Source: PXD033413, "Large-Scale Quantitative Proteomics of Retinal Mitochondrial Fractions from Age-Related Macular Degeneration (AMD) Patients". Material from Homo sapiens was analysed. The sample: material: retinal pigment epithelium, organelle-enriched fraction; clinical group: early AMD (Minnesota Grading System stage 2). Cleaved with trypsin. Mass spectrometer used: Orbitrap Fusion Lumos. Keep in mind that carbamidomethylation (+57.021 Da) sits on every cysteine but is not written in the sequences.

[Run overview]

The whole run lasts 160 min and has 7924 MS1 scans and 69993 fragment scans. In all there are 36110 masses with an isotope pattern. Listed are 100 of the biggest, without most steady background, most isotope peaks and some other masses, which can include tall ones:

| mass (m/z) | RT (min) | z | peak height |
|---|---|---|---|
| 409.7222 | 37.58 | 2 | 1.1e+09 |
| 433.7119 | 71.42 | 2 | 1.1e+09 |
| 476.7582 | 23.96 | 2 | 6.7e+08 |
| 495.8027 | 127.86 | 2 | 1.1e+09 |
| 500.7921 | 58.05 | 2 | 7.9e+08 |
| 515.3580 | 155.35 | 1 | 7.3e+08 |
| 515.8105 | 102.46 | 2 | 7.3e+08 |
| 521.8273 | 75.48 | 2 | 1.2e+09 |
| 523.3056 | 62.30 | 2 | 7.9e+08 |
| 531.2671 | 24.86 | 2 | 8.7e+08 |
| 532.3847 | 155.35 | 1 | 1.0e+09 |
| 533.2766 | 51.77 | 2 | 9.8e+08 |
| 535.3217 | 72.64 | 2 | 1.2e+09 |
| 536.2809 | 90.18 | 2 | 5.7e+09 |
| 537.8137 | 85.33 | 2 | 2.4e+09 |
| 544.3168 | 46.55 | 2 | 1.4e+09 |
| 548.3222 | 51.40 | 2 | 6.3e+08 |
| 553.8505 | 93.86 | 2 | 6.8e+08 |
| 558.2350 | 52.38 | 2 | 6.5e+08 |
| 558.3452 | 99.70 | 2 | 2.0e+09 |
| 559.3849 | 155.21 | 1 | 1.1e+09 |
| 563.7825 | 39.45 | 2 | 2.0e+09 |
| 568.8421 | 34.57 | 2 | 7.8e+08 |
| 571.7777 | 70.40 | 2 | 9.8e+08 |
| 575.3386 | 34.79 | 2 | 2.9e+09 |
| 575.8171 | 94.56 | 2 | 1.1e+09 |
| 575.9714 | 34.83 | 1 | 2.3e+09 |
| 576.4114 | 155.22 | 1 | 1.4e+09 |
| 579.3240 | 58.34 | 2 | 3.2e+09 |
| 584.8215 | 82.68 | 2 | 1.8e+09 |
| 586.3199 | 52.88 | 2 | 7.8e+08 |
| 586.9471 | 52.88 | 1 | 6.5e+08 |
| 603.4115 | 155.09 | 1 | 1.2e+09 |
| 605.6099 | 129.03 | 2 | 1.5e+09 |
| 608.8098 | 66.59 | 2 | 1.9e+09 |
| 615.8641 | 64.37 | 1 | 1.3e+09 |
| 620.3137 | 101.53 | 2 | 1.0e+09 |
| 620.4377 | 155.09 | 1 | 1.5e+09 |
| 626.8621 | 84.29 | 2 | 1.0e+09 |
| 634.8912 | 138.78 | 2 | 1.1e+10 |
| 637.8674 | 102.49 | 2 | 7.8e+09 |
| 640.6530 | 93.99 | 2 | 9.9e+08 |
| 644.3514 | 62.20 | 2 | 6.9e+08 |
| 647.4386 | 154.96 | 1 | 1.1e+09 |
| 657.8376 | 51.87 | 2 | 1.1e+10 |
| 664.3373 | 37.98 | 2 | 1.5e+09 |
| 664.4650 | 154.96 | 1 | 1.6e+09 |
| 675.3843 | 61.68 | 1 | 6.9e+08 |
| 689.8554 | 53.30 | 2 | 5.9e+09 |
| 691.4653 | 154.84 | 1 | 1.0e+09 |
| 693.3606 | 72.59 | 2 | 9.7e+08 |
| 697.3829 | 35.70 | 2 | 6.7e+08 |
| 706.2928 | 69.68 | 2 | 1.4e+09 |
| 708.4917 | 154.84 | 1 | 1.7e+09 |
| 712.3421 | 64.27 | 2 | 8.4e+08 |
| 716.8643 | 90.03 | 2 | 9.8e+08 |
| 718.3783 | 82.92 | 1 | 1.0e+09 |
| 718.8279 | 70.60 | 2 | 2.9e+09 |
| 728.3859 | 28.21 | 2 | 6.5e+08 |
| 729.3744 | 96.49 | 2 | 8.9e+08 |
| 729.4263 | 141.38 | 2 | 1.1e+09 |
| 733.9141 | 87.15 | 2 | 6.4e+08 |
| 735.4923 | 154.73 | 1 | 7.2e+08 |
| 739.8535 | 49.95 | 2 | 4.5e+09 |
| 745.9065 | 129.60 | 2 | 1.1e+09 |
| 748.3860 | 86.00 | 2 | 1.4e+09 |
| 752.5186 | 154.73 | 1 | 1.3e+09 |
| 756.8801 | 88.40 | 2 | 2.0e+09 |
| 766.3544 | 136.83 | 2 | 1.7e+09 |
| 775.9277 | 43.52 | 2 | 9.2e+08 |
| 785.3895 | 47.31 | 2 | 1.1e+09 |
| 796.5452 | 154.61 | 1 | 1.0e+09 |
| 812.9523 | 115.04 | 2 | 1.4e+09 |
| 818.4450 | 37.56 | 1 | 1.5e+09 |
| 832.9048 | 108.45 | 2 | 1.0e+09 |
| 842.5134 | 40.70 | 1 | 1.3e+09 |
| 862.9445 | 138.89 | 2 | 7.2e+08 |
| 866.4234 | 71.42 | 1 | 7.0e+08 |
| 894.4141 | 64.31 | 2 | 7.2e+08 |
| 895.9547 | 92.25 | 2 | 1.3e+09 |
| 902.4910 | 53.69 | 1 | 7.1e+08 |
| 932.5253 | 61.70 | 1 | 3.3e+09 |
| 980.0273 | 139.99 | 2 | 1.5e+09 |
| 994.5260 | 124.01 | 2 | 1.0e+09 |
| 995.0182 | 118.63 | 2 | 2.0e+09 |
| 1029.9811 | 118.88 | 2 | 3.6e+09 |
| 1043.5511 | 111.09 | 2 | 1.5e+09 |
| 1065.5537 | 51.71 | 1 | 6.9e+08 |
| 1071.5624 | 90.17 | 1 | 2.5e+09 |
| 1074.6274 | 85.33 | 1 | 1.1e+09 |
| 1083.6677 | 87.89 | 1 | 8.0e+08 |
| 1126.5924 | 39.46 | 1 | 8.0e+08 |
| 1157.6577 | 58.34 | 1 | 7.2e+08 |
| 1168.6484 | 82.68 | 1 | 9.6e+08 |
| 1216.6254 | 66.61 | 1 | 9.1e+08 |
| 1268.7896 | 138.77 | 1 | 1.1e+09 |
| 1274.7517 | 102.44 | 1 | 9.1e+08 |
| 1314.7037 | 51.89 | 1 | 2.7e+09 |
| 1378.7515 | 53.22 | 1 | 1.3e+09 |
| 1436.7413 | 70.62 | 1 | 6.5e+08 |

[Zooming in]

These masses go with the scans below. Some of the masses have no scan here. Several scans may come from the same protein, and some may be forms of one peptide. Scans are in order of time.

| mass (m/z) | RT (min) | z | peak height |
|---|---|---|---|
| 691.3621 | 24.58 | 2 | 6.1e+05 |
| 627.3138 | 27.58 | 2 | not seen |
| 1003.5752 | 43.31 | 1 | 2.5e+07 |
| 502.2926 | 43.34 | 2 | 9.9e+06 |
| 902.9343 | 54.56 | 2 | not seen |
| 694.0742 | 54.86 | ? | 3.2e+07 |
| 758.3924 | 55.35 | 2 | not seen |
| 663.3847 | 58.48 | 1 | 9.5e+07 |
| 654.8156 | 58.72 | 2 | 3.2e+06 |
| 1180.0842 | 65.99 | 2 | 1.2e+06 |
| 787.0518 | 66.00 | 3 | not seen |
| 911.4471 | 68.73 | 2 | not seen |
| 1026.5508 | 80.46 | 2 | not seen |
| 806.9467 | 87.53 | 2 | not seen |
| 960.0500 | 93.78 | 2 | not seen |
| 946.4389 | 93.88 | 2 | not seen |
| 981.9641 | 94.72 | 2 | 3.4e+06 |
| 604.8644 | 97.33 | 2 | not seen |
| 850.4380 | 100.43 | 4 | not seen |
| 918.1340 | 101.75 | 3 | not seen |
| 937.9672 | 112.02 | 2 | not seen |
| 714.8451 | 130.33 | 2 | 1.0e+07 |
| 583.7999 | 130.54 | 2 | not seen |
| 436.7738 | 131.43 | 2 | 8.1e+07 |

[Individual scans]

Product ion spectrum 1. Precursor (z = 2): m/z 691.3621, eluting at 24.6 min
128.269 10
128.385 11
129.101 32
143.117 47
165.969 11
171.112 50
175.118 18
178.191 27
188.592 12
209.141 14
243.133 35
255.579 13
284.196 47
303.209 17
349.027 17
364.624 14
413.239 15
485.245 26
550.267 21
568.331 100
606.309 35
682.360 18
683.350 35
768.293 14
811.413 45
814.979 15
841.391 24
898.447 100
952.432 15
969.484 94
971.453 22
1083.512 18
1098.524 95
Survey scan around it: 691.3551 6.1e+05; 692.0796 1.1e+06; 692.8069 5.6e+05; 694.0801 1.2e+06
Annotated peaks: y2+ (303.209) | y5+ (568.331) | y6+ (683.350) | y7+ (811.413) | y8+ (898.447) | y9+ (969.484) | y9++ (485.245) | y10+ (1098.524) | y11++ (606.309) | b2+ (171.112) | b3+ (284.196) | b4+ (413.239) | y1-H2O+ (129.101) | a2+ (143.117) | parent-H2O++ (682.360) | LE internal (243.133)
Top hit: GLLEASQDGAHRK (0.99)
From: Protein-cysteine N-palmitoyltransferase HHAT-like protein (HHATL, Q9HCP6)

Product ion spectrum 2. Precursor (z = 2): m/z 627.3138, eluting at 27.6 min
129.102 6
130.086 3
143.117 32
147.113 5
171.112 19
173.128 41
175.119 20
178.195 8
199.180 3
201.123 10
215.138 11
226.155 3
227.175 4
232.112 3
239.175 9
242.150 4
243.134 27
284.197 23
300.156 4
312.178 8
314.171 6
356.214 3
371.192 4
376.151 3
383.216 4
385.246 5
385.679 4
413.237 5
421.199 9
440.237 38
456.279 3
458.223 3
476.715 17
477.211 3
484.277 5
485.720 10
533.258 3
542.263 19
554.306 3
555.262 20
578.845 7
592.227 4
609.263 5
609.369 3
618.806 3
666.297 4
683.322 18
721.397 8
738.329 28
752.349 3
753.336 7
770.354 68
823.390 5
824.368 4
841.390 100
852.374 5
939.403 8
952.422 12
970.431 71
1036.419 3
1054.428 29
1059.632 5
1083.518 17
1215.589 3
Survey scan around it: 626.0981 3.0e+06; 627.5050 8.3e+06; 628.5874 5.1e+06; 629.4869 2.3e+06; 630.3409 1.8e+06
Relative to scan 1, the neutral mass is about 128.10 Da lighter. Shared peaks include that scan's b2+, b3+ and b4+. Shifted by that mass: that scan's y2+ to 175.119 (y1+ here), y5+ to 440.237 (y4+ here), y6+ to 555.262 (y5+ here), y7+ to 683.322 (y6+ here), y8+ to 770.354 (y7+ here).
Annotated peaks: y1+ (175.119) | y2+ (312.178) | y3+ (383.216) | y4+ (440.237) | y5+ (555.262) | y6+ (683.322) | y7+ (770.354) | y7++ (385.679) | y8+ (841.390) | y8++ (421.199) | y9+ (970.431) | y9++ (485.720) | y10+ (1083.518) | y10++ (542.263) | b2+ (171.112) | b3+ (284.197) | b4+ (413.237) | b5+ (484.277) | y6-NH3+ (666.297) | y7-H2O+ (752.349) | y8-NH3+ (824.368) | y9-H2O+ (952.422) | y9-H2O++ (476.715) | y9-NH3++ (477.211) | y10-H2O++ (533.258) | a2+ (143.117) | a4+ (385.246) | a5+ (456.279) | parent-NH3++ (618.806) | LL-CO internal (199.180) | LE-CO internal (215.138) | LL internal (227.175) | LE internal (243.134) | LEA internal (314.171)
Top hit: GLLEASQDGAHR (0.99)
From: Protein-cysteine N-palmitoyltransferase HHAT-like protein (HHATL, Q9HCP6)

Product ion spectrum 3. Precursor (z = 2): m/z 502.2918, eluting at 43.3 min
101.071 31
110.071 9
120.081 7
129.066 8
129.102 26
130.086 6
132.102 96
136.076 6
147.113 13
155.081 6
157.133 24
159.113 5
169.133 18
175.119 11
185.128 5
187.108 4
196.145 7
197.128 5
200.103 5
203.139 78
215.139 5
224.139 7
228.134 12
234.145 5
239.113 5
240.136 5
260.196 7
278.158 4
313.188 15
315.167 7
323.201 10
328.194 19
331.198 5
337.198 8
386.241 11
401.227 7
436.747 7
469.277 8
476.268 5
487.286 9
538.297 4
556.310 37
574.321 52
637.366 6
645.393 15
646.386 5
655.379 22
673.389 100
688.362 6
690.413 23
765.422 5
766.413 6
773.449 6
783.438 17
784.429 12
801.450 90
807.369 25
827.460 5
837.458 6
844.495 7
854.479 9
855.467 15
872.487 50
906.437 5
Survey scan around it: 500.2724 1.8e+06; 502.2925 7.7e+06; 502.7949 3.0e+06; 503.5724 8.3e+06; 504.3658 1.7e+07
Annotated peaks: y1+ (132.102) | y2+ (203.139) | y3+ (331.198) | b4+ (386.241) | b5+ (487.286) | b6+ (574.321) | b7+ (673.389) | b7++ (337.198) | b8+ (801.450) | b8++ (401.227) | b9+ (872.487) | b9++ (436.747) | y2-H2O+ (185.128) | y3-H2O+ (313.188) | b5-H2O+ (469.277) | b6-H2O+ (556.310) | b7-H2O+ (655.379) | b7-H2O++ (328.194) | b8-H2O+ (783.438) | b8-NH3+ (784.429) | b9-H2O+ (854.479) | b9-NH3+ (855.467) | a7+ (645.393) | a8+ (773.449) | a9+ (844.495) | SV-CO internal (159.113) | SV internal (187.108) | IT-H2O internal (197.128) | QA internal (200.103) | IT internal (215.139) | VQ internal (228.134) | SVQ internal (315.167) | imm(Q) (101.071)
Top hit: KGSITSVQAI (0.99)
From: ATP synthase F(1) complex subunit beta, mitochondrial (ATP5F1B, P06576)

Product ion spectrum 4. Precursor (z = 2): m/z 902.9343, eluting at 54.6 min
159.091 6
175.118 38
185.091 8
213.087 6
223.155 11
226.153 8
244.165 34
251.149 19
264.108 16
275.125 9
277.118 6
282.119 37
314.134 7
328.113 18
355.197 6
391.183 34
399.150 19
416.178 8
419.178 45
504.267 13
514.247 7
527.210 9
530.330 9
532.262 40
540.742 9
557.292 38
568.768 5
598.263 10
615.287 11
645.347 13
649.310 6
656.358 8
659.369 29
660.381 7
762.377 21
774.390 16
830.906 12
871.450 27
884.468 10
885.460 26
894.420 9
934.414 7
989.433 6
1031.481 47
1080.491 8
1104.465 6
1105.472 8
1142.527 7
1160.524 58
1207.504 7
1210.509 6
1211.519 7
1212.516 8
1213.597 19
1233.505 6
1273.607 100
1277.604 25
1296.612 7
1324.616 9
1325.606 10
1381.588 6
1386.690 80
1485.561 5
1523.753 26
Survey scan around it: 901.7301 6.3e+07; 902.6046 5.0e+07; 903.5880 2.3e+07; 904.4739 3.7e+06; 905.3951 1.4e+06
Annotated peaks: y1+ (175.118) | y4+ (530.330) | y5+ (659.369) | y7+ (871.450) | y9+ (1160.524) | y10+ (1273.607) | y11+ (1386.690) | y12+ (1523.753) | y12++ (762.377) | y13++ (830.906) | b3+ (282.119) | b4+ (419.178) | b5+ (532.262) | b6+ (645.347) | b7+ (774.390) | b8+ (934.414) | b9+ (1031.481) | b3-H2O+ (264.108) | b5-H2O+ (514.247) | a4+ (391.183) | a5+ (504.267) | parent-NH3++ (894.420) | PD-CO internal (185.091) | PD internal (213.087) | HL-CO internal (223.155) | HL internal (251.149) | HH internal (275.125)
Top hit: SGHHLLECPDELIER (0.99)
From: Retinol dehydrogenase 10 (RDH10, Q8IZV5)

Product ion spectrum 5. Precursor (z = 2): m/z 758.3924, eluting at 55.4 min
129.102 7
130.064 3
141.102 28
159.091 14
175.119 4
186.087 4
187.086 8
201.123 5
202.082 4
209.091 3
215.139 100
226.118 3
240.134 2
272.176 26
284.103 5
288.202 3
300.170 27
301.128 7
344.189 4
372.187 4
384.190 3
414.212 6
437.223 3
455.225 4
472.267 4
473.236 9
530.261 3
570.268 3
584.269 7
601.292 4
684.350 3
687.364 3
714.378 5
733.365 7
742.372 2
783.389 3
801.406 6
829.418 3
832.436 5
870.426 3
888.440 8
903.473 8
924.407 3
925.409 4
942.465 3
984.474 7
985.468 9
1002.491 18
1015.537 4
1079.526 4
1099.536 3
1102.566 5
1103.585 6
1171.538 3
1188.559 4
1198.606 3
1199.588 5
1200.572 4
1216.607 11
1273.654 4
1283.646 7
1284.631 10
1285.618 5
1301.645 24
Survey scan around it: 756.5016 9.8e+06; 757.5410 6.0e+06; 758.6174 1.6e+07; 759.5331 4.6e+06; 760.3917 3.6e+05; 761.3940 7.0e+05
Annotated peaks: y2+ (215.139) | y6+ (687.364) | y6++ (344.189) | y9+ (1015.537) | y10+ (1102.566) | y11+ (1216.607) | b2+ (300.170) | b3+ (414.212) | b7+ (829.418) | b11+ (1301.645) | y11-H2O+ (1198.606) | y11-NH3+ (1199.588) | b5-H2O+ (570.268) | a2+ (272.176) | a11+ (1273.654) | SL internal (201.123) | NS internal (202.082) | WN internal (301.128) | NKE internal (372.187) | TNKE internal (473.236) | imm(W) (159.091)
Top hit: IWNSSLQTNKEPV (0.99)
From: Carnitine O-acetyltransferase (CRAT, P43155)

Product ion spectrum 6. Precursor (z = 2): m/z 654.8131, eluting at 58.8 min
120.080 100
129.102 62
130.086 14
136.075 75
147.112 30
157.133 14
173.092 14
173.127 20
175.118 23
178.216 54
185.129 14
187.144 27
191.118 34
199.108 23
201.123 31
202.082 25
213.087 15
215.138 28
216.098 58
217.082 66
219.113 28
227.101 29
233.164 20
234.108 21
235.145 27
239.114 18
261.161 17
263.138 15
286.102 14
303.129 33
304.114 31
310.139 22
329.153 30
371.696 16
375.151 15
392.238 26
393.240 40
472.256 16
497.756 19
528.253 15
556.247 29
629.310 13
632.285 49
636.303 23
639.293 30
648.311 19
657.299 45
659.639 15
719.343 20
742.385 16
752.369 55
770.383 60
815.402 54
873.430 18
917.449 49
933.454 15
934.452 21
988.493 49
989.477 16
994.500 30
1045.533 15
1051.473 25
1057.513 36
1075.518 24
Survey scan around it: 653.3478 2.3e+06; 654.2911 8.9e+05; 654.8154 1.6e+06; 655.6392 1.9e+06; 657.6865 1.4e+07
Annotated peaks: y2+ (234.108) | b2+ (219.113) | b5+ (556.247) | b6+ (657.299) | b6++ (329.153) | b7+ (770.383) | b8+ (917.449) | b9+ (988.493) | b10+ (1075.518) | y2-H2O+ (216.098) | y2-NH3+ (217.082) | y3-H2O+ (303.129) | y3-NH3+ (304.114) | y4-NH3+ (375.151) | b6-H2O+ (639.293) | b7-H2O+ (752.369) | b10-H2O+ (1057.513) | a2+ (191.118) | a5+ (528.253) | a7+ (742.385) | TI-CO internal (187.144) | SN internal (202.082) | TI internal (215.138) | IF-CO internal (233.164) | HT internal (239.114) | IF internal (261.161) | imm(F) (120.080)
Top hit: FAAEHTIFASNT (0.99)
From: Hydroxyacyl-coenzyme A dehydrogenase, mitochondrial (HADH, Q16836)

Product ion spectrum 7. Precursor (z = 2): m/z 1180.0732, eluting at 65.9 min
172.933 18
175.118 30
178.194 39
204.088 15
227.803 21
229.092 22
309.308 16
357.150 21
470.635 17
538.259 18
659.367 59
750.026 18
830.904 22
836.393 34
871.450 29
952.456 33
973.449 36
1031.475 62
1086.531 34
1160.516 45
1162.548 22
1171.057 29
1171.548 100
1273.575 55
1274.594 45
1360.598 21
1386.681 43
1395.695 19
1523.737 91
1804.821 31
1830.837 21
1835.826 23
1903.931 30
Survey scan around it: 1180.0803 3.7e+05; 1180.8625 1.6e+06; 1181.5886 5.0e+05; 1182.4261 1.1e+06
Relative to scan 4, this peptide measures about 554.28 Da heavier. The peaks in common include scan 4's y1+, y5+, y7+, y9+, y11+, y12+ and y13++. Moved by the same mass: scan 4's b3+ to 836.393 (b9+ here), b4+ to 973.449 (b10+ here), b5+ to 1086.531 (b11+ here).
Annotated peaks: y1+ (175.118) | y5+ (659.367) | y7+ (871.450) | y8+ (1031.475) | y9+ (1160.516) | y11+ (1386.681) | y12+ (1523.737) | y13++ (830.904) | y16+ (1903.931) | y16++ (952.456) | b2+ (229.092) | b4+ (357.150) | b9+ (836.393) | b10+ (973.449) | b11+ (1086.531) | b6-NH3+ (538.259) | parent-H2O++ (1171.057) | parent-NH3++ (1171.548)
Top hit: NNAGVVSGHHLLECPDELIER (0.99)
From: Retinol dehydrogenase 10 (RDH10, Q8IZV5)

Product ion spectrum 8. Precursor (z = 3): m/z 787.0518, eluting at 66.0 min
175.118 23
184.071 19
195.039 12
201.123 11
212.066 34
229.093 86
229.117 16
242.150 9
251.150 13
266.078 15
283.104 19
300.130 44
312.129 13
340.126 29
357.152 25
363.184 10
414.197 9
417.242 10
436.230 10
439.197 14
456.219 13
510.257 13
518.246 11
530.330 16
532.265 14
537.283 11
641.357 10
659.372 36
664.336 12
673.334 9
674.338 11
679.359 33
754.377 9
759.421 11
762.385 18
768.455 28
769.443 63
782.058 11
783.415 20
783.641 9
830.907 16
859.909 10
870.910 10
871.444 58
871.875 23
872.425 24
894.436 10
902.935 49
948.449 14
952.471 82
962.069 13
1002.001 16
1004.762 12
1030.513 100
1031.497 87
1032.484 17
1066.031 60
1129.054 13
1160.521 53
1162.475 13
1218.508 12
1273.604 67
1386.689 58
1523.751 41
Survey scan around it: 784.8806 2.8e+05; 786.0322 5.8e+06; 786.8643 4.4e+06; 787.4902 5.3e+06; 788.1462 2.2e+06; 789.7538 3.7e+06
Same neutral mass as scan 7, in a different charge state and at about the same time. Recurring here: that scan's y1+, y5+, y7+, y9+, y11+, y12+, y13++ and y16++.
Annotated peaks: y1+ (175.118) | y3+ (417.242) | y4+ (530.330) | y5+ (659.372) | y7+ (871.444) | y7++ (436.230) | y9+ (1160.521) | y10+ (1273.604) | y11+ (1386.689) | y12+ (1523.751) | y12++ (762.385) | y13++ (830.907) | y15++ (902.935) | y16++ (952.471) | y17++ (1002.001) | y18++ (1030.513) | y19++ (1066.031) | b2+ (229.093) | b3+ (300.130) | b4+ (357.152) | b5+ (456.219) | y5-H2O+ (641.357) | b2-NH3+ (212.066) | b3-NH3+ (283.104) | b4-NH3+ (340.126) | b5-NH3+ (439.197) | b6-H2O+ (537.283) | HL internal (251.150)
Top hit: NNAGVVSGHHLLECPDELIER (0.99)
From: Retinol dehydrogenase 10 (RDH10, Q8IZV5)

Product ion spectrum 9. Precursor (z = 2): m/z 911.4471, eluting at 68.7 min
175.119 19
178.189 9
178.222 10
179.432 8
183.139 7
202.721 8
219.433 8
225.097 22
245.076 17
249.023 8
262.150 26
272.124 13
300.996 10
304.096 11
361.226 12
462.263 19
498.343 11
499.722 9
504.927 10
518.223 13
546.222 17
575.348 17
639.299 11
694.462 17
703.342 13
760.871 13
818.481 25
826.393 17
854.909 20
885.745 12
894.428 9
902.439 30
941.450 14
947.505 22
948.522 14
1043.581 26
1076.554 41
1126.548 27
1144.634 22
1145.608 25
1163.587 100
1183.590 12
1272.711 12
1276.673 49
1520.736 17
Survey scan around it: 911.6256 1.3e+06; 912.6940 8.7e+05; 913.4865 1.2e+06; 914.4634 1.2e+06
Annotated peaks: y1+ (175.119) | y2+ (262.150) | y4+ (462.263) | y5+ (575.348) | y7+ (818.481) | y8+ (947.505) | y9+ (1076.554) | y10+ (1163.587) | y11+ (1276.673) | y13+ (1520.736) | y13++ (760.871) | y14++ (826.393) | y15++ (854.909) | b5+ (546.222) | a5+ (518.223) | parent-H2O++ (902.439) | DE internal (245.076) | GMD internal (304.096)
Top hit: LGMDELSEEDKLTVSR (0.99)
From: ATP synthase F(1) complex subunit beta, mitochondrial (ATP5F1B, P06576)

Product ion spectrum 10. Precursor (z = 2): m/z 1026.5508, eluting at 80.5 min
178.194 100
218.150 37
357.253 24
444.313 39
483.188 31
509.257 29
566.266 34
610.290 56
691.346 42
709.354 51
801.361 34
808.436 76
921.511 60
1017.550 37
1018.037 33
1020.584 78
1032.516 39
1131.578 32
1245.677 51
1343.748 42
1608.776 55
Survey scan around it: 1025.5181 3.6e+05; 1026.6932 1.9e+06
Annotated peaks: y2+ (218.150) | y4+ (444.313) | y9+ (1032.516) | y10+ (1131.578) | y12+ (1343.748) | b7+ (610.290) | b8+ (709.354) | b9+ (808.436) | b10+ (921.511) | b11+ (1020.584) | b16+ (1608.776) | b8-H2O+ (691.346) | b13-H2O+ (1245.677) | parent-H2O++ (1017.550) | parent-NH3++ (1018.037)
Top hit: AAATGHTVVLVDQTEDILAK (0.90)
From: Hydroxyacyl-coenzyme A dehydrogenase, mitochondrial (HADH, Q16836)

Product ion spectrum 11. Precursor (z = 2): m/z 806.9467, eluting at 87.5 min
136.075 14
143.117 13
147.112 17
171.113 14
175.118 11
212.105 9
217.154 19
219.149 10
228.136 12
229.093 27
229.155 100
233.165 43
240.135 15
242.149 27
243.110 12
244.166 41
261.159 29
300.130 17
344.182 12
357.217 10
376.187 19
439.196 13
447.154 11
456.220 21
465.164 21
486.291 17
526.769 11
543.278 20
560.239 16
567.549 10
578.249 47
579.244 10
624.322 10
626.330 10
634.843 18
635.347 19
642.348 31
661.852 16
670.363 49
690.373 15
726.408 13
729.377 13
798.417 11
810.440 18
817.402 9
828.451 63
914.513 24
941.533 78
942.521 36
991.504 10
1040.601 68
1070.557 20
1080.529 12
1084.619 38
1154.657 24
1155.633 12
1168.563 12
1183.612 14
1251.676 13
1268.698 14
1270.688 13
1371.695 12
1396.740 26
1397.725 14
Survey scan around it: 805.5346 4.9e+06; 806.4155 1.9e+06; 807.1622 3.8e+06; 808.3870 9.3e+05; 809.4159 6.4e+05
Annotated peaks: y2+ (217.154) | b3+ (357.217) | b5+ (543.278) | b6+ (642.348) | b7+ (729.377) | b8+ (828.451) | b9+ (941.533) | b10+ (1040.601) | b11+ (1154.657) | b12+ (1268.698) | b12++ (634.843) | b13++ (670.363) | b14+ (1396.740) | b2-H2O+ (240.135) | b8-H2O+ (810.440) | b12-NH3+ (1251.676) | b12-NH3++ (626.330) | b13-NH3++ (661.852) | b14-NH3++ (690.373) | AGV internal (228.136) | NAG internal (243.110) | NNA internal (300.130) | b12++ isotope (635.347)
Top hit: KEVGEVSVLVNNAGVV (0.99)
From: Retinol dehydrogenase 10 (RDH10, Q8IZV5)

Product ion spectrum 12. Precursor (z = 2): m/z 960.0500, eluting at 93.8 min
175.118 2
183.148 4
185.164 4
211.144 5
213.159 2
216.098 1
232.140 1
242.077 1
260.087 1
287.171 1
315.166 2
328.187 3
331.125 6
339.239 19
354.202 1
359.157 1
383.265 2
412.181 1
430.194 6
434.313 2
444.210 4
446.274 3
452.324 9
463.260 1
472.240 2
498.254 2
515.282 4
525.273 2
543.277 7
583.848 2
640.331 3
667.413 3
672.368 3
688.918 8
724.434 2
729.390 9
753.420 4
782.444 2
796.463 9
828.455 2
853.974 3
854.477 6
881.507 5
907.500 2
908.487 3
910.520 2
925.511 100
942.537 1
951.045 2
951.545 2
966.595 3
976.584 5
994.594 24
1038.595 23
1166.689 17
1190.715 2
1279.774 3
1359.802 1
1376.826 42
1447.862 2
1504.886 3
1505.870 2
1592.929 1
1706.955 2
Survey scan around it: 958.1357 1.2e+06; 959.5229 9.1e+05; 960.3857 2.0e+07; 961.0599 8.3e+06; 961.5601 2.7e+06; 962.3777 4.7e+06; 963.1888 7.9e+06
Annotated peaks: y1+ (175.118) | y2+ (232.140) | y4+ (446.274) | y6+ (672.368) | y7+ (729.390) | y8+ (828.455) | y9+ (925.511) | y9++ (463.260) | y10+ (1038.595) | y11+ (1166.689) | y11++ (583.848) | y12+ (1279.774) | y13+ (1376.826) | y13++ (688.918) | y14+ (1447.862) | y14++ (724.434) | y15+ (1504.886) | y16++ (796.463) | y17+ (1706.955) | y17++ (853.974) | y18++ (910.520) | b2+ (213.159) | b3+ (328.187) | b5+ (472.240) | b6+ (543.277) | b7+ (640.331) | b8+ (753.420) | b9+ (881.507) | b10+ (994.594) | b12+ (1190.715) | y9-H2O+ (907.500) | y9-NH3+ (908.487) | y13-NH3+ (1359.802) | b10-H2O+ (976.584) | a2+ (185.164) | a6+ (515.282) | a10+ (966.595) | parent-H2O++ (951.045) | parent-NH3++ (951.545) | PI-CO internal (183.148) | PI internal (211.144) | SGA internal (216.098) | DSG-H2O internal (242.077) | DSG internal (260.087) | DSGA internal (331.125) | PIK internal (339.239) | PIKI internal (452.324) | PETLG internal (498.254) | y17++ isotope (854.477)
Top hit: VLDSGAPIKIPVGPETLGR (0.99)
From: ATP synthase F(1) complex subunit beta, mitochondrial (ATP5F1B, P06576)

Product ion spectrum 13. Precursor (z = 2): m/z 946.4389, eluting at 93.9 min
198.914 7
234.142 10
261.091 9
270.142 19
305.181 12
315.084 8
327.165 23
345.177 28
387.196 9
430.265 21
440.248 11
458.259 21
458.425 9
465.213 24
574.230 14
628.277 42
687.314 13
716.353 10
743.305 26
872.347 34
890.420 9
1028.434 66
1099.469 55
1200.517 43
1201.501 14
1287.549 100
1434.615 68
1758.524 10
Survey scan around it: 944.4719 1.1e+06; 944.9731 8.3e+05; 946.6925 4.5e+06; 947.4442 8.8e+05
Annotated peaks: y2+ (234.142) | y3+ (305.181) | y4+ (465.213) | y5+ (628.277) | y6+ (743.305) | y7+ (872.347) | y9+ (1028.434) | y10+ (1099.469) | y11+ (1200.517) | y12+ (1287.549) | y13+ (1434.615) | b4+ (345.177) | b5+ (458.259) | b3-H2O+ (270.142) | b4-H2O+ (327.165) | b5-H2O+ (440.248) | a5+ (430.265)
Top hit: SSLGLFSTAGVEDYCASK (0.99)
From: Retinol dehydrogenase 10 (RDH10, Q8IZV5)

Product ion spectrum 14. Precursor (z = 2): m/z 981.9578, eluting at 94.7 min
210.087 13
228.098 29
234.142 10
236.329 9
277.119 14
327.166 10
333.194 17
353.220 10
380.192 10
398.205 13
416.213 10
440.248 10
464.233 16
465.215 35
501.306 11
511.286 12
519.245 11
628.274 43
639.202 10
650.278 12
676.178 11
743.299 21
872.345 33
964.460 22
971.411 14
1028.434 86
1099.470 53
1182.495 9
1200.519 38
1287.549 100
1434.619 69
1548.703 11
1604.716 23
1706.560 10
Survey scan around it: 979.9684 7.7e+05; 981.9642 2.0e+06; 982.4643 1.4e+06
Compared with scan 13, this peptide measures about 71.04 Da heavier. Recurring here: that scan's y5+, y6+, y7+, y9+, y10+, y11+, y12+ and y13+. Moved by the same mass: that scan's b4+ to 416.213 (b5+ here).
Annotated peaks: y2+ (234.142) | y4+ (465.215) | y5+ (628.274) | y6+ (743.299) | y7+ (872.345) | y8+ (971.411) | y9+ (1028.434) | y10+ (1099.470) | y11+ (1200.519) | y12+ (1287.549) | y13+ (1434.619) | y15+ (1604.716) | b5+ (416.213) | b3-H2O+ (228.098) | b5-H2O+ (398.205) | b6-H2O+ (511.286)
Top hit: ASSLGLFSTAGVEDYCASK (0.99)
From: Retinol dehydrogenase 10 (RDH10, Q8IZV5)

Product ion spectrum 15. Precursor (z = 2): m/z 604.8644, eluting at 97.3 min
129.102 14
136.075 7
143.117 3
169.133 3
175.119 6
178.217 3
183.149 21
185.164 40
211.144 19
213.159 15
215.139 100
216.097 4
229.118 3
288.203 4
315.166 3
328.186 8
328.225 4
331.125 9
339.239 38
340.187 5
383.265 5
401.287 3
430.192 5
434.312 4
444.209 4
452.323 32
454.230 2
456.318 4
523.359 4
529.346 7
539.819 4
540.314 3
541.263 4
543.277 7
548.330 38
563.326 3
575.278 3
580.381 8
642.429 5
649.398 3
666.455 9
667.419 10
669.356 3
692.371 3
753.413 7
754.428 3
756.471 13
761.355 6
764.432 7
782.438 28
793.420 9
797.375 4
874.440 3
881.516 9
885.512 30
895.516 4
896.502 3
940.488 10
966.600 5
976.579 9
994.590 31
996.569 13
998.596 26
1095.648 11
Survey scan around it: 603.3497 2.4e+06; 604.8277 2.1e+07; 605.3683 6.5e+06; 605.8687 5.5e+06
Compared with scan 12, the neutral mass is about 710.37 Da lighter. The peaks in common include scan 12's b2+, b3+, b6+, b8+, b9+ and b10+. Shifted by that mass: scan 12's y9+ to 215.139 (y2+ here), y10+ to 328.225 (y3+ here), y11+ to 456.318 (y4+ here), y13+ to 666.455 (y6+ here), y17+ to 996.569 (y10+ here).
Annotated peaks: y2+ (215.139) | y3+ (328.225) | y4+ (456.318) | y6+ (666.455) | y10+ (996.569) | b2+ (213.159) | b3+ (328.186) | b6+ (543.277) | b8+ (753.413) | b9+ (881.516) | b10+ (994.590) | b5-H2O+ (454.230) | b10-H2O+ (976.579) | a2+ (185.164) | a10+ (966.600) | SGA internal (216.097) | DSGA internal (331.125) | PIK internal (339.239) | PIKI internal (452.323)
Top hit: VLDSGAPIKIPV (0.99)
From: ATP synthase F(1) complex subunit beta, mitochondrial (ATP5F1B, P06576)

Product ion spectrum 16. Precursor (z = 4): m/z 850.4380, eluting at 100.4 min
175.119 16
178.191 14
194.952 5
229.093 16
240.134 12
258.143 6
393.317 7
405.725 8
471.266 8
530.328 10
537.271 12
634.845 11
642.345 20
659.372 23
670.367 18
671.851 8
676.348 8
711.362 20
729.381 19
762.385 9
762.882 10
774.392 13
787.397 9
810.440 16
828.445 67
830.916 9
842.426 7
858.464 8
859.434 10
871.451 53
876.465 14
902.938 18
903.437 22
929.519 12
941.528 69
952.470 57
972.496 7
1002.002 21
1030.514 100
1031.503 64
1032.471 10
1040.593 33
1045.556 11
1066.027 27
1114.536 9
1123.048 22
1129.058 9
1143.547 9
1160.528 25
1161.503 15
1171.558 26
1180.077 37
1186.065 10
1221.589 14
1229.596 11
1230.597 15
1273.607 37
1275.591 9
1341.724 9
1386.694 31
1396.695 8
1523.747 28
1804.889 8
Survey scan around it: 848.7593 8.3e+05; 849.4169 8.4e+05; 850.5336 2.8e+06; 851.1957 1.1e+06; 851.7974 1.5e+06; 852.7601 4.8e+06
Relative to scan 8, this peptide measures about 1039.59 Da heavier. Recurring here: that scan's y12+, y12++, y13++, y15++, y16++, y17++, y18++ and y19++.
Annotated peaks: y1+ (175.119) | y4+ (530.328) | y5+ (659.372) | y6+ (774.392) | y7+ (871.451) | y9+ (1160.528) | y10+ (1273.607) | y11+ (1386.694) | y12+ (1523.747) | y12++ (762.385) | y13++ (830.916) | y14++ (859.434) | y15+ (1804.889) | y15++ (902.938) | y16++ (952.470) | y17++ (1002.002) | y18++ (1030.514) | y19++ (1066.027) | y20++ (1123.048) | y21++ (1180.077) | y22++ (1229.596) | b2+ (258.143) | b6+ (642.345) | b7+ (729.381) | b8+ (828.445) | b9+ (941.528) | b9++ (471.266) | b10+ (1040.593) | b12++ (634.845) | b13++ (670.367) | y20-NH3++ (1114.536) | y21-NH3++ (1171.558) | b2-H2O+ (240.134) | b7-H2O+ (711.362) | b8-H2O+ (810.440) | b8-H2O++ (405.725) | NN internal (229.093) | y12++ isotope (762.882) | y15++ isotope (903.437)
Top hit: KEVGEVSVLVNNAGVVSGHHLLECPDELIER (0.99)
From: Retinol dehydrogenase 10 (RDH10, Q8IZV5)

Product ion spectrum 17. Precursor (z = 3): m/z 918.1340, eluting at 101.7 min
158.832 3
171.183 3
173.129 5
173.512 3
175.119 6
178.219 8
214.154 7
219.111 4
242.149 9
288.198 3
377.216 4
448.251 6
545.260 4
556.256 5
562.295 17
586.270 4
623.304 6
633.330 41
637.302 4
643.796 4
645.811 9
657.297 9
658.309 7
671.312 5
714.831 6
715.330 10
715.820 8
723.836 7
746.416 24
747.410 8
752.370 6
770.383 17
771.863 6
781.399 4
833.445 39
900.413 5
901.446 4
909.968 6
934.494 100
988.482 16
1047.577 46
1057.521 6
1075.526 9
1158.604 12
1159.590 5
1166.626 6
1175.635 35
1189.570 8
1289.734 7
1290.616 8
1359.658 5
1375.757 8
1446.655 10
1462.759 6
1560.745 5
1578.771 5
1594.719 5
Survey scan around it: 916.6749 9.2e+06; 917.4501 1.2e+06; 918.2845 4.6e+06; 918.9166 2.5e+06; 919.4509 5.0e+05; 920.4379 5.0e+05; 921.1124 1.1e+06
Relative to scan 6, this peptide measures about 1443.77 Da heavier. The peaks in common include that scan's b2+, b5+, b6+, b7+, b9+ and b10+.
Annotated peaks: y1+ (175.119) | y3+ (377.216) | y4+ (448.251) | y5+ (562.295) | y6+ (633.330) | y7+ (746.416) | y8+ (833.445) | y9+ (934.494) | y10+ (1047.577) | y11+ (1175.635) | y13+ (1375.757) | b2+ (219.111) | b5+ (556.256) | b6+ (657.297) | b7+ (770.383) | b9+ (988.482) | b10+ (1075.526) | b11+ (1189.570) | b12+ (1290.616) | b12++ (645.811) | b17++ (909.968) | y5-NH3+ (545.260) | y11-NH3+ (1158.604) | b7-H2O+ (752.370) | b10-H2O+ (1057.521) | b11-H2O++ (586.270) | b12-NH3++ (637.302) | b14-H2O+ (1446.655) | b14-H2O++ (723.836) | b15-NH3+ (1560.745) | b17-NH3++ (901.446) | LQ-CO internal (214.154) | LQ internal (242.149)
Top hit: FAAEHTIFASNTSSLQITSIANATTR (0.99)
From: Hydroxyacyl-coenzyme A dehydrogenase, mitochondrial (HADH, Q16836)

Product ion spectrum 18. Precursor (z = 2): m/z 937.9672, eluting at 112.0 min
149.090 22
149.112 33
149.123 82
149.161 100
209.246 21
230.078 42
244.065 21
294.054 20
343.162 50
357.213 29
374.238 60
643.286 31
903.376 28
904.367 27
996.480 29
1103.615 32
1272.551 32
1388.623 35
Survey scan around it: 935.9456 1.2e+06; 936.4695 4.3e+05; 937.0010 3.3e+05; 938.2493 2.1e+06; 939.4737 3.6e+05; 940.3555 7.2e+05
Annotated peaks: y3+ (374.238) | y10+ (1103.615) | b2+ (230.078) | b3+ (343.162) | b5+ (643.286) | b7+ (903.376) | b12+ (1388.623) | y3-NH3+ (357.213)
Top hit: NDLYHEMIESGVINLK (0.90)
From: ATP synthase F(1) complex subunit beta, mitochondrial (ATP5F1B, P06576)

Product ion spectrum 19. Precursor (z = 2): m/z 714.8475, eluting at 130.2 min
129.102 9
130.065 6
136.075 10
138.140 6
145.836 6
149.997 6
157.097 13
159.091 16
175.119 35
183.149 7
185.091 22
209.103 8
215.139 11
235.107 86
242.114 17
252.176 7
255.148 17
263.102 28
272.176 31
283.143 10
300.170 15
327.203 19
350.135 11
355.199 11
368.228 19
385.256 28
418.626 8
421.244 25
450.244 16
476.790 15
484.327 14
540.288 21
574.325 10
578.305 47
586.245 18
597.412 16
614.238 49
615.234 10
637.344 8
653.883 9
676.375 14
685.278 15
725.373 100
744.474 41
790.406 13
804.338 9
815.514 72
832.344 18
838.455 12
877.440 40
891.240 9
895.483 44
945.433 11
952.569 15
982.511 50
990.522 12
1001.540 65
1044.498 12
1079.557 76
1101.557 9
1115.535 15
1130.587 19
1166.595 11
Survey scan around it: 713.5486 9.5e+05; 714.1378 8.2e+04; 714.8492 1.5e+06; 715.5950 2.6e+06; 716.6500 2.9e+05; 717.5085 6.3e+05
Annotated peaks: y1+ (175.119) | y3+ (450.244) | y5+ (578.305) | y6+ (725.373) | y7+ (838.455) | y8+ (895.483) | y9+ (982.511) | y10+ (1079.557) | y10++ (540.288) | y11+ (1166.595) | b2+ (263.102) | b3+ (350.135) | a2+ (235.107) | PSG internal (242.114) | PSGI internal (355.199)
Top hit: DFSPSGIFGAFQR (0.99)
From: ATP synthase F(0) complex subunit f, mitochondrial (ATP5MF, P56134)

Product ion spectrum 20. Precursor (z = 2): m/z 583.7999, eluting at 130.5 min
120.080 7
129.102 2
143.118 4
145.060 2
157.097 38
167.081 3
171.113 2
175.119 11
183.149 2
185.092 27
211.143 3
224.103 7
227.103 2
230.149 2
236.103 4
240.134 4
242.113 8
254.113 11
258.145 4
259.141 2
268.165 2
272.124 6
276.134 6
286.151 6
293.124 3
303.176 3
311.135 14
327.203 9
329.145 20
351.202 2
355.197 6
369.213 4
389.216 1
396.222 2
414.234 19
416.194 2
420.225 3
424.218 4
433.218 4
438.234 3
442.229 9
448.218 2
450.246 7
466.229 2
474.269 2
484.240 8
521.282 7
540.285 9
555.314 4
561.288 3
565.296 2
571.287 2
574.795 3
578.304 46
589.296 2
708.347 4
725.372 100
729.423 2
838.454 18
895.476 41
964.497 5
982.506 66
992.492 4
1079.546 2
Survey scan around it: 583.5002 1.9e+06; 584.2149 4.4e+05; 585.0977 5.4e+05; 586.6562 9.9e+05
Against scan 19, the neutral mass is about 262.10 Da lighter. The peaks in common include that scan's y1+, y3+, y5+, y6+, y7+, y8+, y9+ and y10++.
Annotated peaks: y1+ (175.119) | y2+ (303.176) | y3+ (450.246) | y4+ (521.282) | y5+ (578.304) | y6+ (725.372) | y7+ (838.454) | y8+ (895.476) | y9+ (982.506) | y10++ (540.285) | b2+ (185.092) | b3+ (272.124) | b4+ (329.145) | b5+ (442.229) | b6+ (589.296) | y2-NH3+ (286.151) | y3-NH3+ (433.218) | y6-NH3+ (708.347) | y9-H2O+ (964.497) | b2-H2O+ (167.081) | b3-H2O+ (254.113) | b4-H2O+ (311.135) | b5-H2O+ (424.218) | b6-H2O+ (571.287) | a2+ (157.097) | a5+ (414.234) | parent-H2O++ (574.795) | GI-CO internal (143.118) | SG internal (145.060) | GI internal (171.113) | PSG-H2O internal (224.103) | SGI-H2O internal (240.134) | PSG internal (242.113) | SGI internal (258.145) | FQ internal (276.134) | PSGI internal (355.197) | IFGA internal (389.216) | imm(F) (120.080)
Top hit: SPSGIFGAFQR (0.99)
From: ATP synthase F(0) complex subunit f, mitochondrial (ATP5MF, P56134)

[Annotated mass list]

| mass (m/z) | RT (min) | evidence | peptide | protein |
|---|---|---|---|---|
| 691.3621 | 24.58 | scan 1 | GLLEASQDGAHRK | HHATL |
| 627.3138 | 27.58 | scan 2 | GLLEASQDGAHR | HHATL |
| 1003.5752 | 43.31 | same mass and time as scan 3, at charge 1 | KGSITSVQAI | ATP5F1B |
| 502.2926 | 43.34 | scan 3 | KGSITSVQAI | ATP5F1B |
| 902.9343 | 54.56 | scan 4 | SGHHLLECPDELIER | RDH10 |
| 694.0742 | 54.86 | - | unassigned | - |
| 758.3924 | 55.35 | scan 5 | IWNSSLQTNKEPV | CRAT |
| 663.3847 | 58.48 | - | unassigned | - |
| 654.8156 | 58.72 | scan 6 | FAAEHTIFASNT | HADH |
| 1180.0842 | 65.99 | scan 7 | NNAGVVSGHHLLECPDELIER | RDH10 |
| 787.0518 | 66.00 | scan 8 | NNAGVVSGHHLLECPDELIER | RDH10 |
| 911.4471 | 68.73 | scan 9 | LGMDELSEEDKLTVSR | ATP5F1B |
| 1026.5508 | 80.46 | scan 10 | AAATGHTVVLVDQTEDILAK | HADH |
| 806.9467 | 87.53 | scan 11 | KEVGEVSVLVNNAGVV | RDH10 |
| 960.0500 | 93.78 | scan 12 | VLDSGAPIKIPVGPETLGR | ATP5F1B |
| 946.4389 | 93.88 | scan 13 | SSLGLFSTAGVEDYCASK | RDH10 |
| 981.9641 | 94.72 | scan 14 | ASSLGLFSTAGVEDYCASK | RDH10 |
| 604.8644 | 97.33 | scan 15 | VLDSGAPIKIPV | ATP5F1B |
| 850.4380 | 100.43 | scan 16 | KEVGEVSVLVNNAGVVSGHHLLECPDELIER | RDH10 |
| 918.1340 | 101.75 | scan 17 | FAAEHTIFASNTSSLQITSIANATTR | HADH |
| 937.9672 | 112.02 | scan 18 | NDLYHEMIESGVINLK | ATP5F1B |
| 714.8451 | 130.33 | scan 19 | DFSPSGIFGAFQR | ATP5MF |
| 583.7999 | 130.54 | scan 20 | SPSGIFGAFQR | ATP5MF |
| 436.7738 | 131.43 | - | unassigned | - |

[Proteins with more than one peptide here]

- Scans 1 and 2: 2 peptides of Protein-cysteine N-palmitoyltransferase HHAT-like protein (HHATL, Q9HCP6). These scans cover residues 29-41 of its 504 residues.
- Scans 3, 9, 12, 15 and 18: 5 peptides of ATP synthase F(1) complex subunit beta, mitochondrial (ATP5F1B, P06576). These scans cover residues 125-143, 244-259, 351-360 and 441-456 of its 529 residues.
- Scans 4, 7, 8, 11, 13, 14 and 16: 6 peptides of Retinol dehydrogenase 10 (RDH10, Q8IZV5). These scans cover residues 134-164 and 196-214 of its 341 residues.
- Scans 6, 10 and 17: 3 peptides of Hydroxyacyl-coenzyme A dehydrogenase, mitochondrial (HADH, Q16836). These scans cover residues 46-65 and 137-162 of its 314 residues.
- Scans 19 and 20: 2 peptides of ATP synthase F(0) complex subunit f, mitochondrial (ATP5MF, P56134). These scans cover residues 34-46 of its 94 residues.